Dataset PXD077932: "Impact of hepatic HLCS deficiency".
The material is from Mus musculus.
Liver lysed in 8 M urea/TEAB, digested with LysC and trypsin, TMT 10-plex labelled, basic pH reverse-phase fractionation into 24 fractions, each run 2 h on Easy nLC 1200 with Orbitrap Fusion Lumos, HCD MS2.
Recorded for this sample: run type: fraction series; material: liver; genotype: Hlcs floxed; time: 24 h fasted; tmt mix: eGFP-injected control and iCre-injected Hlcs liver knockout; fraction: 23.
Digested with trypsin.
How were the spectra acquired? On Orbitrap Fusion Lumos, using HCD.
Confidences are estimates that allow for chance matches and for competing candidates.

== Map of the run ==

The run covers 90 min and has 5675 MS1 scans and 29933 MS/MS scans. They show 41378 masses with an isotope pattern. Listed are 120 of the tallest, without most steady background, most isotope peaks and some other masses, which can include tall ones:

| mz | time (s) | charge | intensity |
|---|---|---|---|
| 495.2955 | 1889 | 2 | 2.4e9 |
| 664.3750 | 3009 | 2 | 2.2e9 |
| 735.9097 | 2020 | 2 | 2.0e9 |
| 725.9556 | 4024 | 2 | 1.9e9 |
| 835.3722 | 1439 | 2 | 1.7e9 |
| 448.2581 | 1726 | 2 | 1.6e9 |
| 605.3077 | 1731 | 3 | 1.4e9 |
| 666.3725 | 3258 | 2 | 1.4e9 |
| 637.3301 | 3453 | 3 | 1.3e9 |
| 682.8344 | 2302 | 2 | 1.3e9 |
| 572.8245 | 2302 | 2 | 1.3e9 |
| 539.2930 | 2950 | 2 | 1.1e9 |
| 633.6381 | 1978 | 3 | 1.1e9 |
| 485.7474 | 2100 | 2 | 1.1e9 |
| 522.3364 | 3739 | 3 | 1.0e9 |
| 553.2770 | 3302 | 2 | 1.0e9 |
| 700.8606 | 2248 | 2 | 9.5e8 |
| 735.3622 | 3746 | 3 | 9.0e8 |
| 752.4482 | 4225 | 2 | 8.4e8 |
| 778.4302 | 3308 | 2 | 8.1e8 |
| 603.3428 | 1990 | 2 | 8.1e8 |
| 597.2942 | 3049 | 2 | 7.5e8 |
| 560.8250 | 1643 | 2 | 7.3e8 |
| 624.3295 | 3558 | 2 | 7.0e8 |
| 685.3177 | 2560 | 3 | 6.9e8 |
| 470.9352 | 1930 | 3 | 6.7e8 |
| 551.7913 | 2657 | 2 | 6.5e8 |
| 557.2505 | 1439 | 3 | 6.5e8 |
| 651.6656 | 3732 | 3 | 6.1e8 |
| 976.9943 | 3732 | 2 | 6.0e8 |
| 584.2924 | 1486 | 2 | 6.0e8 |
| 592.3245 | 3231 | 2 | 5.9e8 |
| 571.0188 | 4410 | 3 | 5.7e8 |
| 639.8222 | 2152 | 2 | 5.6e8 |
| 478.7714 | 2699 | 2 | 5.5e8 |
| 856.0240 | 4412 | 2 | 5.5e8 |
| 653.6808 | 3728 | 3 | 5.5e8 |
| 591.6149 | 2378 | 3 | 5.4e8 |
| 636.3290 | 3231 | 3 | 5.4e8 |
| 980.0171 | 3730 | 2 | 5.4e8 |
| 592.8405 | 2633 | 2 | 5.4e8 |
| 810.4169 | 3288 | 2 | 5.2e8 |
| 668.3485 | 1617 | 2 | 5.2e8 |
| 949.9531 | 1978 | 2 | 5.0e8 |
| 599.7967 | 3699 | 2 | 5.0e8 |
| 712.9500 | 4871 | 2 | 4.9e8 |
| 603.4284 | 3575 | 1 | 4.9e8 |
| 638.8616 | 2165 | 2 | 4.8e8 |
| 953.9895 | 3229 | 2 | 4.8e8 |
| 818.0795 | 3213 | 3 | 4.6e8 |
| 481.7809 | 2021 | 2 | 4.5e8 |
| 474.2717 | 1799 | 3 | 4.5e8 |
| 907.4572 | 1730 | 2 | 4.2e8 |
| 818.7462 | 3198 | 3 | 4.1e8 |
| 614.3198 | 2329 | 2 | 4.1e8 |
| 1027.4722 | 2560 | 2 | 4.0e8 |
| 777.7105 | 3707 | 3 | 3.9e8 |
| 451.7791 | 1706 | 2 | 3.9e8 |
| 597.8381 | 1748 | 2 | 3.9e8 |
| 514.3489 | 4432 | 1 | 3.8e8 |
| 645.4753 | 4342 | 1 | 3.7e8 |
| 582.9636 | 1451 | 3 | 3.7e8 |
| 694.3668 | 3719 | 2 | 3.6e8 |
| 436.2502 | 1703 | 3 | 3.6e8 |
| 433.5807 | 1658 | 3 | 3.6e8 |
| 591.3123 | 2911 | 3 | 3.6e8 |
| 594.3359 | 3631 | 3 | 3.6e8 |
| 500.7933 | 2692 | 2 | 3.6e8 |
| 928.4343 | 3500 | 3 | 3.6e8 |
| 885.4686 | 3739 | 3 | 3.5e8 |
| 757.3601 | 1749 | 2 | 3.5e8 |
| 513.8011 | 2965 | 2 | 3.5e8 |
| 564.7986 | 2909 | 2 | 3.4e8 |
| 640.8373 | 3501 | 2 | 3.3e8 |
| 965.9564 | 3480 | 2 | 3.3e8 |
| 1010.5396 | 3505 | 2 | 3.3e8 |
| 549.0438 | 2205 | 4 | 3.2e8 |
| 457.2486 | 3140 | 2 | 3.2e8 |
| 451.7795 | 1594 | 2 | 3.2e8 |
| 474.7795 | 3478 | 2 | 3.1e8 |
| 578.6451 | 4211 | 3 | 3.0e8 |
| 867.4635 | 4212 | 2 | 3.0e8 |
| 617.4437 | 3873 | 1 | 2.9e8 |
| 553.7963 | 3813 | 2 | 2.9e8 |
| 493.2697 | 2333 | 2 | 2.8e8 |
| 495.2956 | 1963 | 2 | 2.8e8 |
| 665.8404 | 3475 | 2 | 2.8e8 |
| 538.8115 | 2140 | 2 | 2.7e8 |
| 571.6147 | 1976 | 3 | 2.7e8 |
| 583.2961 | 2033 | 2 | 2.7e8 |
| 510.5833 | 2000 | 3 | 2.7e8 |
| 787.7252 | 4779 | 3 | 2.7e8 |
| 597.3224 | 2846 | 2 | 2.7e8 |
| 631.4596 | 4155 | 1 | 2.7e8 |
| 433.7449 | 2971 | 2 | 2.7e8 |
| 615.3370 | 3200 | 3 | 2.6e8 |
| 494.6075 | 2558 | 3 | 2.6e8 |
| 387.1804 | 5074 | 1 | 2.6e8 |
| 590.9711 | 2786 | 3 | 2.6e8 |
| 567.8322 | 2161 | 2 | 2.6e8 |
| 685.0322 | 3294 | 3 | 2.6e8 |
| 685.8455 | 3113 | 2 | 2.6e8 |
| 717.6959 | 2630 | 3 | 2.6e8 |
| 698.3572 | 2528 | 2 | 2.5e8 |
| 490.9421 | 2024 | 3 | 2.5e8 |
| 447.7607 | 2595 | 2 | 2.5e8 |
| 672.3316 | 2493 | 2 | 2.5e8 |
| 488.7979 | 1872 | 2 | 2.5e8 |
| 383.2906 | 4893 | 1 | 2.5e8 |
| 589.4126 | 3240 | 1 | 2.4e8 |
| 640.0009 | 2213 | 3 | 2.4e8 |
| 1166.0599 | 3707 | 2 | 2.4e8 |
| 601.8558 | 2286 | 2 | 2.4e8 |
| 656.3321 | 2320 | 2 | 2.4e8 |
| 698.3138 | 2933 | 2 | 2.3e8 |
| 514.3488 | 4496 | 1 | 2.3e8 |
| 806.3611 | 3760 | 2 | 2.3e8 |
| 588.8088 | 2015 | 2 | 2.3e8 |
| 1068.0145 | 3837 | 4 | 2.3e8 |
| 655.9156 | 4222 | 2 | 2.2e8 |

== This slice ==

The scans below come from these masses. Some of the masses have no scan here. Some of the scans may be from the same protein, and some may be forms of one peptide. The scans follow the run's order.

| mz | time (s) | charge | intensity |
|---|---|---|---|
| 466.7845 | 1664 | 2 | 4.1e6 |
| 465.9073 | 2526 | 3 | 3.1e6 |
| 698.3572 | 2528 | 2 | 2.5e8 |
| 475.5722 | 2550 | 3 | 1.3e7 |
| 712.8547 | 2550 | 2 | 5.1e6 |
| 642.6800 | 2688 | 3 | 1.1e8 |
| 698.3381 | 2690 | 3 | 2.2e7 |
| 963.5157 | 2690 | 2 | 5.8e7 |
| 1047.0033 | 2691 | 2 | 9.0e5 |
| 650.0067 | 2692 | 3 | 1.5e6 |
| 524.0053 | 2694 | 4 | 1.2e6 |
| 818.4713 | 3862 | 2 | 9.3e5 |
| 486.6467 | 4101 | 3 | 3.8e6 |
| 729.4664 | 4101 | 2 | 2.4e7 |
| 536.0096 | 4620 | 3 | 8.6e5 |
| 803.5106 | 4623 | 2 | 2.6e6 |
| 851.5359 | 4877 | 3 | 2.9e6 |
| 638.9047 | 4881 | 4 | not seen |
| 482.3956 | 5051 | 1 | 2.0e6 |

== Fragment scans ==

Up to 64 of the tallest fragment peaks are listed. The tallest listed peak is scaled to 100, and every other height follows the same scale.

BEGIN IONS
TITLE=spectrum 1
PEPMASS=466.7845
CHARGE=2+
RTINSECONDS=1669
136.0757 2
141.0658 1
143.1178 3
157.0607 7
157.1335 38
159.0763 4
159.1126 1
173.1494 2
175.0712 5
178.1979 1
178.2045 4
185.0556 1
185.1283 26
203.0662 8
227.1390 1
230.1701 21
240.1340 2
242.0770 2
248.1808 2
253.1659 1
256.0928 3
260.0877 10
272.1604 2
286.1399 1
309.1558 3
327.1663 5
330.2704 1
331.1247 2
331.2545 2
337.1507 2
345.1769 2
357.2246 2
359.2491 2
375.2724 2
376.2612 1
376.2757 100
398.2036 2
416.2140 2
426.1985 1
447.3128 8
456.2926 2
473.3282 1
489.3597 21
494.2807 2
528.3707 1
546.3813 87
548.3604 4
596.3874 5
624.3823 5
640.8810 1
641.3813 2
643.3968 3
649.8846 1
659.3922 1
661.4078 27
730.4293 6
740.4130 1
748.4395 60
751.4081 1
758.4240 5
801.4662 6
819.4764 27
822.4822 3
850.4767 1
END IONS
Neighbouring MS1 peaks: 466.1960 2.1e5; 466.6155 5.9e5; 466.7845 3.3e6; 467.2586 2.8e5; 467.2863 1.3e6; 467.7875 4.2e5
Leading candidate: IASDGLK[TMT6plex]
Assignment confidence: 99%
Protein: Small ribosomal subunit protein eS1 (Rps3a, P97351)
Fragment annotation:
| m/z | ion |
|---|---|
| 376.2757 | y(1) |
| 546.3813 | y(3) |
| 748.4395 | y(5) |
| 157.1335 | a(2) |
| 661.4078 | y(4) |
| 819.4764 | y(6) |
| 185.1283 | b(2) |
| 489.3597 | y(2) |
| 230.1701 | tag ion |
| 260.0877 | internal SDG |
| 203.0662 | internal SD |
| 730.4293 | y(5)-18 |
| 801.4662 | y(6)-18 |
| 175.0712 | internal SD-28 |
| 159.0763 | internal AS |
| 643.3968 | y(4)-18 |
| 242.0770 | internal SDG-18 |
| 272.1604 | b(3) |
| 331.1247 | internal ASDG |
| 359.2491 | y(1)-17 |
| 528.3707 | y(3)-18 |
| 141.0658 | internal AS-18 |
| 286.1399 | internal DGL |
| 185.0556 | internal SD-18 |
| 426.1985 | b(5)-18 |

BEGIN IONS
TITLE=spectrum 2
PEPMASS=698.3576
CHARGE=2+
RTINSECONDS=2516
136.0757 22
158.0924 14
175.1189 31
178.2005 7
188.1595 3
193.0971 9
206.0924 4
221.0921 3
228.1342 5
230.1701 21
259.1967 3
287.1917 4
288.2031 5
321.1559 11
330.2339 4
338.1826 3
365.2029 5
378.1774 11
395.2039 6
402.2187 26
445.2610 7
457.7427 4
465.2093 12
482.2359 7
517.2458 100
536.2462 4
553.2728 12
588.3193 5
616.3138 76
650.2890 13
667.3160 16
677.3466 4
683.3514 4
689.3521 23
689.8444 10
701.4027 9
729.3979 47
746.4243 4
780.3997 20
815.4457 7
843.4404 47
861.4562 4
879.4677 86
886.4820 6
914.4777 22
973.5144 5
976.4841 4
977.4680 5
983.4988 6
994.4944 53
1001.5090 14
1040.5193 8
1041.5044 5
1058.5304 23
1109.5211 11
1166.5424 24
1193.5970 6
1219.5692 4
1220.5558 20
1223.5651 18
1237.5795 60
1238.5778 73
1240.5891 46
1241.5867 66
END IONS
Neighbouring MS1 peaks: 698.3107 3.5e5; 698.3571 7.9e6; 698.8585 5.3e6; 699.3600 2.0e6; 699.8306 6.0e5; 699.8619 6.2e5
Leading candidate: [TMT6plex]-GDDVINASGYR
Assignment confidence: 99%
Protein: Acyl-coenzyme A synthetase ACSM1, mitochondrial (Acsm1, Q91VA0)
Fragment annotation:
| m/z | ion |
|---|---|
| 517.2458 | b(3) |
| 879.4677 | y(8) |
| 616.3138 | b(4) |
| 994.4944 | y(9) |
| 729.3979 | b(5) |
| 843.4404 | b(6) |
| 175.1189 | y(1) |
| 402.2187 | b(2) |
| 1058.5304 | b(9) |
| 689.3521 | precursor-18^2+ |
| 136.0757 | imm Y |
| 914.4777 | b(7) |
| 230.1701 | tag ion |
| 780.3997 | y(7) |
| 667.3160 | y(6) |
| 1001.5090 | b(8) |
| 158.0924 | y(1)-17 |
| 650.2890 | y(6)-17 |
| 553.2728 | y(5) |
| 465.2093 | y(4)-17 |
| 321.1559 | y(2)-17 |
| 378.1774 | y(3)-17 |
| 1109.5211 | y(10) |
| 689.8444 | precursor-17^2+ |
| 701.4027 | a(5) |
| 193.0971 | internal GY-28 |
| 1040.5193 | b(9)-18 |
| 482.2359 | y(4) |
| 815.4457 | a(6) |
| 886.4820 | a(7) |
| 395.2039 | y(3) |
| 983.4988 | b(8)-18 |
| 973.5144 | a(8) |
| 228.1342 | internal IN |
| 977.4680 | y(9)-17 |
| 1041.5044 | b(9)-17 |
| 588.3193 | a(4) |
| 287.1917 | b(1) |
| 861.4562 | y(8)-18 |
| 976.4841 | y(9)-18 |
| 536.2462 | y(5)-17 |
| 338.1826 | y(2) |
| 221.0921 | internal GY |
| 259.1967 | a(1) |

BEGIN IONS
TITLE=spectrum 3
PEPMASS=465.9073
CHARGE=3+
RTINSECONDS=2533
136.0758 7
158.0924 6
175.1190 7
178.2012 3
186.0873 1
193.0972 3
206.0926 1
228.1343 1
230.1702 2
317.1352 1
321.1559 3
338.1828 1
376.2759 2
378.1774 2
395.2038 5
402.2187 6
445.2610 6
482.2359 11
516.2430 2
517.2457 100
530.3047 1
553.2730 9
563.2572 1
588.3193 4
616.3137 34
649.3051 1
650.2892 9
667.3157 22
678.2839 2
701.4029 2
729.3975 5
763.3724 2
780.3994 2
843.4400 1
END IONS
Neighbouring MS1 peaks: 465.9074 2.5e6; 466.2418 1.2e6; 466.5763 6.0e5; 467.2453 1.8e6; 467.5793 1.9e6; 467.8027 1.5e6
The same neutral mass as scan 2, at another charge and at about the same time. Recurring here: that scan's b(6), y(1), y(2), y(3), y(4), y(5), y(6) and y(7).
Leading candidate: [TMT6plex]-GDDVINASGYR
Assignment confidence: 99%
Protein: Acyl-coenzyme A synthetase ACSM1, mitochondrial (Acsm1, Q91VA0)
Fragment annotation:
| m/z | ion |
|---|---|
| 517.2457 | b(3) |
| 616.3137 | b(4) |
| 667.3157 | y(6) |
| 482.2359 | y(4) |
| 553.2730 | y(5) |
| 650.2892 | y(6)-17 |
| 136.0758 | imm Y |
| 175.1190 | y(1) |
| 402.2187 | b(2) |
| 158.0924 | y(1)-17 |
| 395.2038 | y(3) |
| 729.3975 | b(5) |
| 588.3193 | a(4) |
| 321.1559 | y(2)-17 |
| 763.3724 | y(7)-17 |
| 378.1774 | y(3)-17 |
| 230.1702 | tag ion |
| 780.3994 | y(7) |
| 701.4029 | a(5) |
| 228.1343 | internal IN |
| 649.3051 | y(6)-18 |
| 338.1828 | y(2) |
| 186.0873 | internal NA |
| 843.4400 | b(6) |

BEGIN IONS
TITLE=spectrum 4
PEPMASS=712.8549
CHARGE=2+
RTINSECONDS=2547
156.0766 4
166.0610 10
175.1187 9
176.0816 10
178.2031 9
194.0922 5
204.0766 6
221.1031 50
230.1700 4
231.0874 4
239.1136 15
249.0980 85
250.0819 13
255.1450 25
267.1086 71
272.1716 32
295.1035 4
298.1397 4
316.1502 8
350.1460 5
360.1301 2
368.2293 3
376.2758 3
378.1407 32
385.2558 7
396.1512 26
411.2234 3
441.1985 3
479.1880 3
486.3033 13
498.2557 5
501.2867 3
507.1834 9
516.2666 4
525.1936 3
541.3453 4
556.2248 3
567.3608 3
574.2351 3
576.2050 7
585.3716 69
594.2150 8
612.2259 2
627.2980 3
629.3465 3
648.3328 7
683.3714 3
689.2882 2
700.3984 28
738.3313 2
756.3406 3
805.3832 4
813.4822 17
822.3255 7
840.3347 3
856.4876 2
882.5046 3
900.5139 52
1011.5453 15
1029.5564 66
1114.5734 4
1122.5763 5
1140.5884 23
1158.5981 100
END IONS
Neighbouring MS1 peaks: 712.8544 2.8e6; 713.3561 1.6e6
Leading candidate: EHEESLDVTIPR
Assignment confidence: 99%
Protein: Cytochrome P450 2C50 (Cyp2c50, Q91X77) (or a close relative)
Fragment annotation:
| m/z | ion |
|---|---|
| 1158.5981 | y(10) |
| 249.0980 | b(2)-18 |
| 267.1086 | b(2) |
| 585.3716 | y(5) |
| 1029.5564 | y(9) |
| 900.5139 | y(8) |
| 378.1407 | b(3)-18 |
| 272.1716 | y(2) |
| 700.3984 | y(6) |
| 396.1512 | b(3) |
| 255.1450 | y(2)-17 |
| 1140.5884 | y(10)-18 |
| 813.4822 | y(7) |
| 1011.5453 | y(9)-18 |
| 239.1136 | a(2) |
| 486.3033 | y(4) |
| 175.1187 | y(1) |
| 507.1834 | b(4)-18 |
| 316.1502 | internal SLD |
| 594.2150 | b(5)-18 |
| 648.3328 | y(11)^2+ |
| 822.3255 | b(7)-18 |
| 385.2558 | y(3) |
| 298.1397 | internal SLD-18 |
| 840.3347 | b(7) |
| 525.1936 | b(4) |
| 368.2293 | y(3)-17 |
| 683.3714 | y(6)-17 |
| 567.3608 | y(5)-18 |
| 882.5046 | y(8)-18 |
| 612.2259 | b(5) |

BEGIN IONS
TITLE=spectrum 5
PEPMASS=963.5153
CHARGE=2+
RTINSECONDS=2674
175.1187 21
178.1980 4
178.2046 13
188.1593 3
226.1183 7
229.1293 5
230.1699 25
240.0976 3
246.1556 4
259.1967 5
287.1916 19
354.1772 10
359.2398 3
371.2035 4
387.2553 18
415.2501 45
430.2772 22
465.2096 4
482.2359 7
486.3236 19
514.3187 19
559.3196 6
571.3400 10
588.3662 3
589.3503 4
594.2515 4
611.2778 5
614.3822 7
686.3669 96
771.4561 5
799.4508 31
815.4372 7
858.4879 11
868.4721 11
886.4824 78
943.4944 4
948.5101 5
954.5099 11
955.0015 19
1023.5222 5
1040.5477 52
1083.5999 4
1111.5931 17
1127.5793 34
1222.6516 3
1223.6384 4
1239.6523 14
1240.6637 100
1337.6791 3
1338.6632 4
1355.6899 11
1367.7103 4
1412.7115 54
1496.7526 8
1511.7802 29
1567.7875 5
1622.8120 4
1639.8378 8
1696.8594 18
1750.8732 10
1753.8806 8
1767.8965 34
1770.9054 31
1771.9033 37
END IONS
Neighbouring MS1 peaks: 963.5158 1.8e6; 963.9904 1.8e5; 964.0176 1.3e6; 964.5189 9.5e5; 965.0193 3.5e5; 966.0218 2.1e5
Leading candidate: [TMT6plex]-GQVGDLSPQQQEALAR
Assignment confidence: 99%
Protein: SEC14-like protein 4 (Sec14l4, Q8R0F9)
Fragment annotation:
| m/z | ion |
|---|---|
| 1240.6637 | y(11) |
| 686.3669 | b(5) |
| 886.4824 | b(7) |
| 1412.7115 | y(13) |
| 1040.5477 | y(9) |
| 415.2501 | b(2) |
| 1127.5793 | y(10) |
| 799.4508 | b(6) |
| 1511.7802 | y(14) |
| 230.1699 | tag ion |
| 430.2772 | y(4) |
| 175.1187 | y(1) |
| 514.3187 | b(3) |
| 955.0015 | precursor-17^2+ |
| 287.1916 | b(1) |
| 486.3236 | a(3) |
| 387.2553 | a(2) |
| 1111.5931 | b(9) |
| 1239.6523 | b(10) |
| 868.4721 | b(7)-18 |
| 954.5099 | precursor-18^2+ |
| 858.4879 | a(7) |
| 1355.6899 | y(12) |
| 354.1772 | internal PQQ |
| 571.3400 | b(4) |
| 1639.8378 | y(15) |
| 1496.7526 | b(12) |
| 482.2359 | internal PQQQ |
| 815.4372 | y(7) |
| 226.1183 | internal PQ |
| 559.3196 | y(5) |
| 611.2778 | internal PQQQE |
| 771.4561 | a(6) |
| 1023.5222 | y(9)-17 |
| 1567.7875 | b(13) |
| 229.1293 | y(2)-17 |
| 259.1967 | a(1) |
| 1622.8120 | y(15)-17 |
| 1223.6384 | y(11)-17 |
| 1083.5999 | a(9) |
| 1338.6632 | y(12)-17 |
| 943.4944 | y(8) |
| 1367.7103 | b(11) |
| 246.1556 | y(2) |
| 1222.6516 | y(11)-18 |
| 359.2398 | y(3) |
| 1337.6791 | y(12)-18 |

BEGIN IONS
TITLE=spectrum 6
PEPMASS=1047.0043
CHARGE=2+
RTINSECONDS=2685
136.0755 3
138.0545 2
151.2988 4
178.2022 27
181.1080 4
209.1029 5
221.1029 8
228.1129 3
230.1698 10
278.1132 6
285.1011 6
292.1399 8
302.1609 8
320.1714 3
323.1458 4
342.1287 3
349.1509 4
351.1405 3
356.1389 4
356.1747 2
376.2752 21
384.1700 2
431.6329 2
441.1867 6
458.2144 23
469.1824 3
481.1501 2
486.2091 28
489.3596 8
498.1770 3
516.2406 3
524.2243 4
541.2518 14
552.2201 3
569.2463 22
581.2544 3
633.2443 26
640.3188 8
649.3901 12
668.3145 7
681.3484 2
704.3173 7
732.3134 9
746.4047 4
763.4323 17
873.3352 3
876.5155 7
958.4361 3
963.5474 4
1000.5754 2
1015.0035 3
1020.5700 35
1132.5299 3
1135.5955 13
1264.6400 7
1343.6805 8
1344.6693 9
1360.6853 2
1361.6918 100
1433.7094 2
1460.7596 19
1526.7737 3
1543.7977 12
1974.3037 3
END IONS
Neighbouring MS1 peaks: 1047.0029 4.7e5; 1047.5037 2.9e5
Leading candidate: YNAHM[Oxidation]VPEDGSLNC[Carbamidomethyl]LK[TMT6plex]
Assignment confidence: 99%
Protein: SEC14-like protein 4 (Sec14l4, Q8R0F9)
Fragment annotation:
| m/z | ion |
|---|---|
| 1361.6918 | y(10) |
| 1020.5700 | y(7) |
| 486.2091 | b(4) |
| 633.2443 | b(5) |
| 458.2144 | a(4) |
| 569.2463 | b(5)-64 |
| 376.2752 | y(1) |
| 1460.7596 | y(11) |
| 763.4323 | y(4) |
| 1135.5955 | y(8) |
| 649.3901 | y(3) |
| 1543.7977 | y(12)-64 |
| 230.1698 | tag ion |
| 1344.6693 | y(10)-17 |
| 732.3134 | b(6) |
| 489.3596 | y(2) |
| 1343.6805 | y(10)-18 |
| 704.3173 | a(6) |
| 1264.6400 | y(9) |
| 876.5155 | y(5) |
| 668.3145 | b(6)-64 |
| 278.1132 | b(2) |
| 285.1011 | internal HM[Oxidation] |
| 209.1029 | internal AH |
| 746.4047 | y(4)-17 |
| 181.1080 | internal AH-28 |
| 349.1509 | b(3) |
| 356.1389 | internal AHM[Oxidation] |
| 963.5474 | y(6) |
| 323.1458 | internal NAH |
| 1015.0035 | precursor-64^2+ |
| 136.0755 | imm Y |
| 342.1287 | internal PED |
| 469.1824 | b(4)-17 |
| 681.3484 | y(10)^2+ |
| 384.1700 | internal HM[Oxidation]V |

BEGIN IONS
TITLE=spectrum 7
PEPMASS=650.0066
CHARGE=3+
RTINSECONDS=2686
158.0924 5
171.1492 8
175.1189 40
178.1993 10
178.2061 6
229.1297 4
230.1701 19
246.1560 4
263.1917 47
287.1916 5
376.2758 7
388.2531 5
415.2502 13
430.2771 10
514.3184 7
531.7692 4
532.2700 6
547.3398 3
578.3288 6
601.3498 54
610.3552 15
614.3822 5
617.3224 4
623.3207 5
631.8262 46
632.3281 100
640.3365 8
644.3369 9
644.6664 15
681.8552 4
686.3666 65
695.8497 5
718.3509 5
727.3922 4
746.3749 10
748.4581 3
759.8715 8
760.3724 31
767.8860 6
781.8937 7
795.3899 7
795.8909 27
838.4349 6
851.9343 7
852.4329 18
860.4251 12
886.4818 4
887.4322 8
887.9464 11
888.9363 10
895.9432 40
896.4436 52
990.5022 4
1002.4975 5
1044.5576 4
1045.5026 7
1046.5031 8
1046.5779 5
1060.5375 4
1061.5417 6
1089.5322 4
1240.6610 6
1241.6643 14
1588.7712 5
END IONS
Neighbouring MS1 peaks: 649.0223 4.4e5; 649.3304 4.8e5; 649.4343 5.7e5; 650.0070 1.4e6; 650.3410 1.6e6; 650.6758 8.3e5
Against scan 5, the neutral mass is about 21.98 Da heavier. Recurring here: scan 5's b(1), b(2), b(3), b(5), b(7), y(1), y(2) and y(4).
Leading candidate: [TMT6plex]-GQVGDLSPQQQEALAR and a sodium ion in place of a proton (+21.982 Da), position not fixed by the fragments
Assignment confidence: 90%
Protein: SEC14-like protein 4 (Sec14l4, Q8R0F9)
Fragment annotation:
| m/z | ion |
|---|---|
| 686.3666 | b(5) |
| 631.8262 | y(11)^2+ |
| 175.1189 | y(1) |
| 230.1701 | tag ion |
| 644.6664 | precursor-17^3+ iso1 |
| 415.2502 | b(2) |
| 430.2771 | y(4) |
| 644.3369 | precursor-17^3+ |
| 1046.5031 | y(9)-17 iso1 |
| 514.3184 | b(3) |
| 1045.5026 | y(9)-17 |
| 532.2700 | y(9)^2+ iso1 |
| 287.1916 | b(1) |
| 158.0924 | y(1)-17 |
| 531.7692 | y(9)^2+ |
| 886.4818 | b(7) |
| 229.1297 | y(2)-17 |
| 246.1560 | y(2) |

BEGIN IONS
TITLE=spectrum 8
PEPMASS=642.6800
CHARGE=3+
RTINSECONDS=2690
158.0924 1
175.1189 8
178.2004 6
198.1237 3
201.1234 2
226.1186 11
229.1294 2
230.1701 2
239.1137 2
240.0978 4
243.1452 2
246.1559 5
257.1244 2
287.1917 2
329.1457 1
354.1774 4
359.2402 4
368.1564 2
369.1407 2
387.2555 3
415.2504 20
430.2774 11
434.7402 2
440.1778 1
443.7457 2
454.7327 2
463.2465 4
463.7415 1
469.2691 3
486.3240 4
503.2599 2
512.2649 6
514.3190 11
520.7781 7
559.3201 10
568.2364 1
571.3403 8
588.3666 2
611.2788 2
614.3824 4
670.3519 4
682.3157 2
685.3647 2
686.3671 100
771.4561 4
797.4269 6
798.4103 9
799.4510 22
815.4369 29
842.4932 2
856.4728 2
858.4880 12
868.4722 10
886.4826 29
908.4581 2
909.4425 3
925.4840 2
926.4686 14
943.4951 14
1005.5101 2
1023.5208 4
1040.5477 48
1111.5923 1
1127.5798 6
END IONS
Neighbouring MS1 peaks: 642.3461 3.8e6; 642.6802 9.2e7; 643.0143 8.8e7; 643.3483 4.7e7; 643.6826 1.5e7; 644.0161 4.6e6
The same neutral mass as scan 5, in a different charge state and at about the same time. Shared peaks include scan 5's y(2), y(3), y(4), y(5), y(7), y(8), y(9) and y(10).
Leading candidate: [TMT6plex]-GQVGDLSPQQQEALAR
Assignment confidence: 99%
Protein: SEC14-like protein 4 (Sec14l4, Q8R0F9)
Fragment annotation:
| m/z | ion |
|---|---|
| 686.3671 | b(5) |
| 1040.5477 | y(9) |
| 815.4369 | y(7) |
| 886.4826 | b(7) |
| 799.4510 | b(6) |
| 415.2504 | b(2) |
| 926.4686 | y(8)-17 |
| 943.4951 | y(8) |
| 858.4880 | a(7) |
| 226.1186 | internal PQ |
| 430.2774 | y(4) |
| 514.3190 | b(3) |
| 559.3201 | y(5) |
| 868.4722 | b(7)-18 |
| 798.4103 | y(7)-17 |
| 571.3403 | b(4) |
| 175.1189 | y(1) |
| 520.7781 | y(9)^2+ |
| 1127.5798 | y(10) |
| 512.2649 | y(9)-17^2+ |
| 797.4269 | y(7)-18 |
| 246.1559 | y(2) |
| 670.3519 | y(6)-17 |
| 771.4561 | a(6) |
| 486.3240 | a(3) |
| 359.2402 | y(3) |
| 463.2465 | y(8)-18^2+ |
| 354.1774 | internal PQQ |
| 1023.5208 | y(9)-17 |
| 387.2555 | a(2) |
| 198.1237 | internal PQ-28 |
| 287.1917 | b(1) |
| 230.1701 | tag ion |
| 229.1294 | y(2)-17 |
| 201.1234 | internal LS |
| 925.4840 | y(8)-18 |
| 682.3157 | internal PQQQEA |
| 257.1244 | internal QQ |
| 611.2788 | internal PQQQE |
| 158.0924 | y(1)-17 |
| 329.1457 | internal QEA |
| 463.7415 | y(8)-17^2+ |
| 1111.5923 | b(9) |

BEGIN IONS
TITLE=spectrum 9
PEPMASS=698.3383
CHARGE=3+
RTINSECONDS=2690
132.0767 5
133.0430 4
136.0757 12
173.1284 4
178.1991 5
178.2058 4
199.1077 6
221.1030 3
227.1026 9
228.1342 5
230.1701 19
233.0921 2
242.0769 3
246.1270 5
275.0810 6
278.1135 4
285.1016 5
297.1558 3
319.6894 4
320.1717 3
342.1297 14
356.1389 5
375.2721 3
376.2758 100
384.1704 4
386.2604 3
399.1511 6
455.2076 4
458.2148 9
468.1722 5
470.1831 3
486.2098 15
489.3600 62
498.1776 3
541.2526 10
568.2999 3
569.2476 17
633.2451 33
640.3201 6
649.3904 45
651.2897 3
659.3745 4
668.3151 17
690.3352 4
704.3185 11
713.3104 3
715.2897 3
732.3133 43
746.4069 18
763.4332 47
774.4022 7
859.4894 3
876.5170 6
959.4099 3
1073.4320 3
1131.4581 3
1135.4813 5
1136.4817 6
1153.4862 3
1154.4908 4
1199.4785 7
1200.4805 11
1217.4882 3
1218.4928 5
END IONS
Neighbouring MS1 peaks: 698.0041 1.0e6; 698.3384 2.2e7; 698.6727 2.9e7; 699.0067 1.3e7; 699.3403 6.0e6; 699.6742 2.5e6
Same neutral mass as scan 6, at another charge and at about the same time. The peaks in common include scan 6's b(4), b(5), b(6), y(1), y(2), y(3), y(4) and y(5).
Leading candidate: YNAHM[Oxidation]VPEDGSLNC[Carbamidomethyl]LK[TMT6plex]
Assignment confidence: 99%
Protein: SEC14-like protein 4 (Sec14l4, Q8R0F9)
Fragment annotation:
| m/z | ion |
|---|---|
| 376.2758 | y(1) |
| 489.3600 | y(2) |
| 763.4332 | y(4) |
| 649.3904 | y(3) |
| 732.3133 | b(6) |
| 633.2451 | b(5) |
| 230.1701 | tag ion |
| 746.4069 | y(4)-17 |
| 569.2476 | b(5)-64 |
| 668.3151 | b(6)-64 |
| 486.2098 | b(4) |
| 342.1297 | internal PED |
| 136.0757 | imm Y |
| 704.3185 | a(6) |
| 227.1026 | internal PE |
| 458.2148 | a(4) |
| 1199.4785 | b(11)-18 |
| 199.1077 | internal PE-28 |
| 399.1511 | internal PEDG |
| 275.0810 | internal NC[Carbamidomethyl] |
| 876.5170 | y(5) |
| 285.1016 | internal HM[Oxidation] |
| 356.1389 | internal AHM[Oxidation] |
| 228.1342 | internal LN |
| 278.1135 | b(2) |
| 384.1704 | internal HM[Oxidation]V |
| 1154.4908 | b(11)-64 iso1 |
| 133.0430 | imm C(cam) |
| 455.2076 | internal AHM[Oxidation]V |
| 715.2897 | b(6)-17 |
| 1153.4862 | b(11)-64 |
| 859.4894 | y(5)-17 |
| 1217.4882 | b(11) |
| 470.1831 | internal NAHM[Oxidation] |
| 1073.4320 | b(9) |
| 568.2999 | y(8)^2+ |

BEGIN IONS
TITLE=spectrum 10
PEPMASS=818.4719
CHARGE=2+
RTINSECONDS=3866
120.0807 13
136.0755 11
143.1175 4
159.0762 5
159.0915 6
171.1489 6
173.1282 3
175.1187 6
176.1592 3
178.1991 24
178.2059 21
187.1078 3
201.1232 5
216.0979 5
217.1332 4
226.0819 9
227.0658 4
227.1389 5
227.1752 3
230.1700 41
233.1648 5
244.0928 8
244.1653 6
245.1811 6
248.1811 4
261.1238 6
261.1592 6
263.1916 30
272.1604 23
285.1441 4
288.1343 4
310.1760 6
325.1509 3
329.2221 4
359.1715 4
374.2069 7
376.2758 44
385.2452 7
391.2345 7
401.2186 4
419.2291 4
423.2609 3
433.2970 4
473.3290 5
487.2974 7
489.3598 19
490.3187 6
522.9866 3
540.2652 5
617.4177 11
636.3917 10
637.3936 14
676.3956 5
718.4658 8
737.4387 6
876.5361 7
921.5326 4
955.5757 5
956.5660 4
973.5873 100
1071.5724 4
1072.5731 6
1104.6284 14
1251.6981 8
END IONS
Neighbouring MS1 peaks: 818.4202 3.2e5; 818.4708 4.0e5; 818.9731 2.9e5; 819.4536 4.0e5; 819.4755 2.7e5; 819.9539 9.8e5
Leading candidate: TGIIFMPGTTQLK[TMT6plex]
Assignment confidence: 99%
Protein: Acyl-coenzyme A synthetase ACSM1, mitochondrial (Acsm1, Q91VA0)
Fragment annotation:
| m/z | ion |
|---|---|
| 973.5873 | y(7) |
| 376.2758 | y(1) |
| 230.1700 | tag ion |
| 272.1604 | b(3) |
| 489.3598 | y(2) |
| 1104.6284 | y(8) |
| 120.0807 | imm F |
| 617.4177 | y(3) |
| 1251.6981 | y(9) |
| 718.4658 | y(4) |
| 385.2452 | b(4) |
| 876.5361 | y(6) |
| 487.2974 | y(7)^2+ |
| 244.1653 | a(3) |
| 261.1592 | internal IF |
| 159.0762 | b(2) |
| 233.1648 | internal IF-28 |
| 955.5757 | y(7)-18 |
| 956.5660 | y(7)-17 |
| 227.1752 | internal II |

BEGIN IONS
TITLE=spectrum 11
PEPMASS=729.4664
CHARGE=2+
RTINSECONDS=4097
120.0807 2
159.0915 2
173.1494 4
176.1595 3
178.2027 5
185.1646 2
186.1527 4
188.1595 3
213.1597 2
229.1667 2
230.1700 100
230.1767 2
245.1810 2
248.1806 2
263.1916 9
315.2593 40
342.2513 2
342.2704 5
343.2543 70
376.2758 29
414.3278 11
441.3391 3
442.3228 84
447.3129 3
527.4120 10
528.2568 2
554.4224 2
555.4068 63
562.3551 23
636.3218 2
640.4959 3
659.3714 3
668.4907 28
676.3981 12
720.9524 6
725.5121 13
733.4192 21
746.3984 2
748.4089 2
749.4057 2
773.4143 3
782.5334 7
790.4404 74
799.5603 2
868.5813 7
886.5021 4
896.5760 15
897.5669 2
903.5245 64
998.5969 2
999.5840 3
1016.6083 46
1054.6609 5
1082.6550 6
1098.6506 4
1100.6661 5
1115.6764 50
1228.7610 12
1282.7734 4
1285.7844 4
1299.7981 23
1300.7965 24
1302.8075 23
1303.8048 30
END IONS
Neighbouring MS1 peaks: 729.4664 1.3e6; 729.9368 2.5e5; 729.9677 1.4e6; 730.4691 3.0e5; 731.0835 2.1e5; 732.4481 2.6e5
Leading candidate: [TMT6plex]-IVILGGNWK[TMT6plex]
Assignment confidence: 99%
Protein: SEC14-like protein 4 (Sec14l4, Q8R0F9)
Fragment annotation:
| m/z | ion |
|---|---|
| 230.1700 | tag ion |
| 442.3228 | b(2) |
| 790.4404 | y(5) |
| 343.2543 | b(1) |
| 903.5245 | y(6) |
| 555.4068 | b(3) |
| 1115.6764 | y(8) |
| 1016.6083 | y(7) |
| 315.2593 | a(1) |
| 376.2758 | y(1) |
| 668.4907 | b(4) |
| 562.3551 | y(2) |
| 733.4192 | y(4) |
| 896.5760 | b(7) |
| 725.5121 | b(5) |
| 676.3981 | y(3) |
| 414.3278 | a(2) |
| 527.4120 | a(3) |
| 782.5334 | b(6) |
| 868.5813 | a(7) |
| 720.9524 | precursor-17^2+ |
| 1082.6550 | b(8) |
| 1054.6609 | a(8) |
| 886.5021 | y(6)-17 |
| 1098.6506 | y(8)-17 |
| 640.4959 | a(4) |
| 773.4143 | y(5)-17 |
| 659.3714 | y(3)-17 |
| 999.5840 | y(7)-17 |
| 185.1646 | internal VI-28 |
| 159.0915 | imm W |
| 213.1597 | internal VI |

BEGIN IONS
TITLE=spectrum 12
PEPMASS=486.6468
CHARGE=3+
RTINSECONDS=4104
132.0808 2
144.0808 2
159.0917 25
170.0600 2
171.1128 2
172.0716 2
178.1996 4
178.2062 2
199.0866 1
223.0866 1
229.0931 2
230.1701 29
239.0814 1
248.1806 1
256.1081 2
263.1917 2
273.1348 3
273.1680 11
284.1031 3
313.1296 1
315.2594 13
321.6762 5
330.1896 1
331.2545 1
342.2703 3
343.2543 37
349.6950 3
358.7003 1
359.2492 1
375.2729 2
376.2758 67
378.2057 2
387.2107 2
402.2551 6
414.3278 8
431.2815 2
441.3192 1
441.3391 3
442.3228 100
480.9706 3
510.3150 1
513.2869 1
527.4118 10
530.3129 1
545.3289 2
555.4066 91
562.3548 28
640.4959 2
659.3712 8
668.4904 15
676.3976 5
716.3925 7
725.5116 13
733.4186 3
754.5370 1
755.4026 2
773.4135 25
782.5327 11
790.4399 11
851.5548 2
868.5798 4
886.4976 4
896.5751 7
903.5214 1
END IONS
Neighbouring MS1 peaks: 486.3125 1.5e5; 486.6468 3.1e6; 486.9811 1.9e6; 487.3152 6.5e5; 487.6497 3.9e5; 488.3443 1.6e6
Same neutral mass as scan 11, in a different charge state and at about the same time. Shared peaks include that scan's b(6), b(7), y(1), y(2), y(3), y(4), y(5) and y(6).
Leading candidate: [TMT6plex]-IVILGGNWK[TMT6plex]
Assignment confidence: 99%
Protein: SEC14-like protein 4 (Sec14l4, Q8R0F9)
Fragment annotation:
| m/z | ion |
|---|---|
| 442.3228 | b(2) |
| 555.4066 | b(3) |
| 376.2758 | y(1) |
| 343.2543 | b(1) |
| 230.1701 | tag ion |
| 562.3548 | y(2) |
| 159.0917 | imm W |
| 773.4135 | y(5)-17 |
| 668.4904 | b(4) |
| 315.2594 | a(1) |
| 725.5116 | b(5) |
| 790.4399 | y(5) |
| 273.1680 | y(2)-17^2+ |
| 782.5327 | b(6) |
| 527.4118 | a(3) |
| 659.3712 | y(3)-17 |
| 414.3278 | a(2) |
| 716.3925 | y(4)-17 |
| 896.5751 | b(7) |
| 676.3976 | y(3) |
| 886.4976 | y(6)-17 |
| 868.5798 | a(7) |
| 733.4186 | y(4) |
| 480.9706 | precursor-17^3+ |
| 171.1128 | internal LG |
| 640.4959 | a(4) |
| 172.0716 | internal GN |
| 545.3289 | y(2)-17 |
| 387.2107 | y(5)-17^2+ |
| 229.0931 | internal GGN |
| 330.1896 | y(3)-17^2+ |
| 903.5214 | y(6) |
| 359.2492 | y(1)-17 |
| 358.7003 | y(4)-17^2+ |
| 754.5370 | a(6) |

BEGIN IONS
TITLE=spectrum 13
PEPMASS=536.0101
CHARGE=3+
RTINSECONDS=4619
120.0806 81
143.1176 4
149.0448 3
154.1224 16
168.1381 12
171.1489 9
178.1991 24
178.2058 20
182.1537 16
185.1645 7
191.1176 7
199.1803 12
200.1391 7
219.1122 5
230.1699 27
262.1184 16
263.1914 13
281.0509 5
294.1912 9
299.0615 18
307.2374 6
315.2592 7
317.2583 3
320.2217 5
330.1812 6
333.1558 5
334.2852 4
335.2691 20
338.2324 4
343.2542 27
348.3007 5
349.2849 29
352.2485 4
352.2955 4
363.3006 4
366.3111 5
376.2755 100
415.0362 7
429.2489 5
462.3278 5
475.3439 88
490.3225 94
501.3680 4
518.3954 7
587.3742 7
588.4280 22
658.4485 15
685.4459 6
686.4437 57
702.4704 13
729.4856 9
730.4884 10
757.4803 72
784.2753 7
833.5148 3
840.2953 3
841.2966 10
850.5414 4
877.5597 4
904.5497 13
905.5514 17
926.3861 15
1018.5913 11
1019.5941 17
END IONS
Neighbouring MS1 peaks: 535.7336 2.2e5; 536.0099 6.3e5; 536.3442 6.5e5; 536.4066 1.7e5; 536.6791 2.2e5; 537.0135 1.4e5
Leading candidate: [TMT6plex]-LFPVAFNLVK[TMT6plex]
Assignment confidence: 99%
Protein: SEC14-like protein 4 (Sec14l4, Q8R0F9)
Fragment annotation:
| m/z | ion |
|---|---|
| 376.2755 | y(1) |
| 490.3225 | b(2) |
| 475.3439 | y(2) |
| 120.0806 | imm F |
| 757.4803 | b(5) |
| 686.4437 | b(4) |
| 230.1699 | tag ion |
| 343.2542 | b(1) |
| 588.4280 | y(3) |
| 262.1184 | internal FN |
| 658.4485 | a(4) |
| 702.4704 | y(4) |
| 904.5497 | b(6) |
| 1018.5913 | b(7) |
| 729.4856 | a(5) |
| 191.1176 | internal AF-28 |
| 587.3742 | b(3) |
| 315.2592 | a(1) |
| 685.4459 | y(4)-17 |
| 219.1122 | internal AF |
| 333.1558 | internal AFN |
| 462.3278 | a(2) |

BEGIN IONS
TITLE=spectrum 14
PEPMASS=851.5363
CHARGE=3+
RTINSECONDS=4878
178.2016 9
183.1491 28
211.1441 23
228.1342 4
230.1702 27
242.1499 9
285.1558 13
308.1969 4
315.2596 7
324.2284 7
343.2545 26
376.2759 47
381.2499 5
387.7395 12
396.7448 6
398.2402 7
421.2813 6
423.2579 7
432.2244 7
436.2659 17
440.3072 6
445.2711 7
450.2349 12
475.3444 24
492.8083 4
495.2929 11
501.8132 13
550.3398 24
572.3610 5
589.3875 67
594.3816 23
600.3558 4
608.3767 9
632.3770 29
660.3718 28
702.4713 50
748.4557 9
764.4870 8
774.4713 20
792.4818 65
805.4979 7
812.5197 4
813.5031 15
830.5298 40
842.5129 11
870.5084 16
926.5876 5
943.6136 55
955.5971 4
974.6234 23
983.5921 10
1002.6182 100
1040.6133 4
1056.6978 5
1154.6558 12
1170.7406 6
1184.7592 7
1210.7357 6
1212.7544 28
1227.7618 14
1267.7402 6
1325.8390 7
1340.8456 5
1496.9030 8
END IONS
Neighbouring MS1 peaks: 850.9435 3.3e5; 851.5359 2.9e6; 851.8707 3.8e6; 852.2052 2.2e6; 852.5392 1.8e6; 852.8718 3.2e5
Leading candidate: [TMT6plex]-LPPGPTPLPIIGNILQINVK[TMT6plex]
Assignment confidence: 99%
Protein: Cytochrome P450 2C50 (Cyp2c50, Q91X77)
Fragment annotation:
| m/z | ion |
|---|---|
| 1002.6182 | b(8) |
| 589.3875 | y(3) |
| 792.4818 | b(6) |
| 943.6136 | y(6) |
| 702.4713 | y(4) |
| 376.2759 | y(1) |
| 830.5298 | y(5) |
| 1212.7544 | b(10) |
| 183.1491 | internal PL-28 |
| 230.1702 | tag ion |
| 343.2545 | b(1) |
| 475.3444 | y(2) |
| 211.1441 | internal PL |
| 974.6234 | a(8) |
| 594.3816 | b(4) |
| 774.4713 | b(6)-18 |
| 813.5031 | y(5)-17 |
| 1227.7618 | y(9) |
| 285.1558 | internal IGN |
| 450.2349 | internal PPGPT |
| 495.2929 | internal PIIGN |
| 608.3767 | internal PIIGNI |
| 242.1499 | internal LQ |
| 764.4870 | a(6) |
| 1496.9030 | b(13) |
| 1325.8390 | b(11) |
| 1184.7592 | a(10) |
| 315.2596 | a(1) |
| 398.2402 | internal IIGN |
| 324.2284 | internal LPI |
| 1210.7357 | y(9)-17 |
| 421.2813 | internal PLPI |
| 440.3072 | b(2) |
| 1170.7406 | y(8) |
| 1056.6978 | y(7) |
| 572.3610 | y(3)-17 |
| 926.5876 | y(6)-17 |
| 1340.8456 | y(10) |
| 381.2499 | internal PIIG |
| 308.1969 | internal PLP |
| 228.1342 | internal NI |

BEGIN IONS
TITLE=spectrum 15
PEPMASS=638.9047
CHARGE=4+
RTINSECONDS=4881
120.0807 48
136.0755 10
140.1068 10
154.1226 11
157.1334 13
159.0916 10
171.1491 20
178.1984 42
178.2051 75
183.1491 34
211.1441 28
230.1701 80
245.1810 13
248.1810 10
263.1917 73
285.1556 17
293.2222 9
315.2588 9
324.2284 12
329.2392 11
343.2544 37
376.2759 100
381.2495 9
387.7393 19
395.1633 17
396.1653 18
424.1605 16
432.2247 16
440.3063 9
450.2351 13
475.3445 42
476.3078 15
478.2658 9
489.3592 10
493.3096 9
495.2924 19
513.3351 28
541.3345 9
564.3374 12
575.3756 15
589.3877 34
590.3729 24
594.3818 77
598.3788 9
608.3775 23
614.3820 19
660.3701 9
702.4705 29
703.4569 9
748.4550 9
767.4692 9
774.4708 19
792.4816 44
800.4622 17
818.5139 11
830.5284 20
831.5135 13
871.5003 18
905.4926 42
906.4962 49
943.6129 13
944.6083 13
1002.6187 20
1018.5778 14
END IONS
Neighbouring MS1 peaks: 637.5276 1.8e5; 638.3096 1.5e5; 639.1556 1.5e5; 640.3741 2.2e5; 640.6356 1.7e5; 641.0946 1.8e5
The same neutral mass as scan 14, at another charge and at about the same time. Shared peaks include that scan's b(6), b(8), y(1), y(2), y(3), y(4), y(5) and y(6).
Leading candidate: [TMT6plex]-LPPGPTPLPIIGNILQINVK[TMT6plex]
Assignment confidence: 99%
Protein: Cytochrome P450 2C50 (Cyp2c50, Q91X77)
Fragment annotation:
| m/z | ion |
|---|---|
| 376.2759 | y(1) |
| 230.1701 | tag ion |
| 594.3818 | b(4) |
| 792.4816 | b(6) |
| 475.3445 | y(2) |
| 343.2544 | b(1) |
| 589.3877 | y(3) |
| 702.4705 | y(4) |
| 608.3775 | internal PIIGNI |
| 1002.6187 | b(8) |
| 830.5284 | y(5) |
| 495.2924 | internal PIIGN |
| 774.4708 | b(6)-18 |
| 614.3820 | y(9)^2+ |
| 285.1556 | internal IGN |
| 450.2351 | internal PPGPT |
| 944.6083 | y(6) iso1 |
| 943.6129 | y(6) |
| 324.2284 | internal LPI |
| 381.2495 | internal PIIG |
| 440.3063 | b(2) |
| 315.2588 | a(1) |

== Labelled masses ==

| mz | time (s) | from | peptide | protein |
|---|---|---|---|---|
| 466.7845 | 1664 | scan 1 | IASDGLK[TMT6plex] | Rps3a |
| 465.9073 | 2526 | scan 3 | [TMT6plex]-GDDVINASGYR | Acsm1 |
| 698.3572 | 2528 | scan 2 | [TMT6plex]-GDDVINASGYR | Acsm1 |
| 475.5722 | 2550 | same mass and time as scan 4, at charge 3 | EHEESLDVTIPR | Cyp2c50 (or a close relative) |
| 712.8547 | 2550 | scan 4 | EHEESLDVTIPR | Cyp2c50 (or a close relative) |
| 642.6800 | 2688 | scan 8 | [TMT6plex]-GQVGDLSPQQQEALAR | Sec14l4 |
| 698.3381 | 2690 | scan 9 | YNAHM[Oxidation]VPEDGSLNC[Carbamidomethyl]LK[TMT6plex] | Sec14l4 |
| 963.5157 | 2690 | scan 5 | [TMT6plex]-GQVGDLSPQQQEALAR | Sec14l4 |
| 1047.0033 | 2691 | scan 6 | YNAHM[Oxidation]VPEDGSLNC[Carbamidomethyl]LK[TMT6plex] | Sec14l4 |
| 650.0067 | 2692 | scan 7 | [TMT6plex]-GQVGDLSPQQQEALAR, carrying a sodium ion in place of a proton (+21.982 Da) at an undetermined site | Sec14l4 |
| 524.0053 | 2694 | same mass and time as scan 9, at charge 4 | YNAHM[Oxidation]VPEDGSLNC[Carbamidomethyl]LK[TMT6plex] | Sec14l4 |
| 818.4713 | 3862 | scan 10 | TGIIFMPGTTQLK[TMT6plex] | Acsm1 |
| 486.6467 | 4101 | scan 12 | [TMT6plex]-IVILGGNWK[TMT6plex] | Sec14l4 |
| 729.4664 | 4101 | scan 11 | [TMT6plex]-IVILGGNWK[TMT6plex] | Sec14l4 |
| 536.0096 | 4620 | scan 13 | [TMT6plex]-LFPVAFNLVK[TMT6plex] | Sec14l4 |
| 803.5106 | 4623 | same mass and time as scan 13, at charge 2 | [TMT6plex]-LFPVAFNLVK[TMT6plex] | Sec14l4 |
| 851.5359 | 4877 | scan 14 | [TMT6plex]-LPPGPTPLPIIGNILQINVK[TMT6plex] | Cyp2c50 |
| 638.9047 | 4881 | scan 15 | [TMT6plex]-LPPGPTPLPIIGNILQINVK[TMT6plex] | Cyp2c50 |
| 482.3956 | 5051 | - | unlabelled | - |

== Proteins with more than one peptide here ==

- Scans 2, 3 and 10: 2 peptides of Acyl-coenzyme A synthetase ACSM1, mitochondrial (Acsm1, Q91VA0). These scans cover residues 130-142 and 464-474 of its 573 residues.
- Scans 4, 14 and 15: 2 peptides of Cytochrome P450 2C50 (Cyp2c50, Q91X77). These scans cover residues 29-48 and 250-261 of its 490 residues. 1 of the peptides could also come from a close relative.
- Scans 5, 6, 7, 8, 9, 11, 12 and 13: 4 peptides of SEC14-like protein 4 (Sec14l4, Q8R0F9). These scans cover residues 3-18, 197-206, 217-225 and 342-357 of its 403 residues.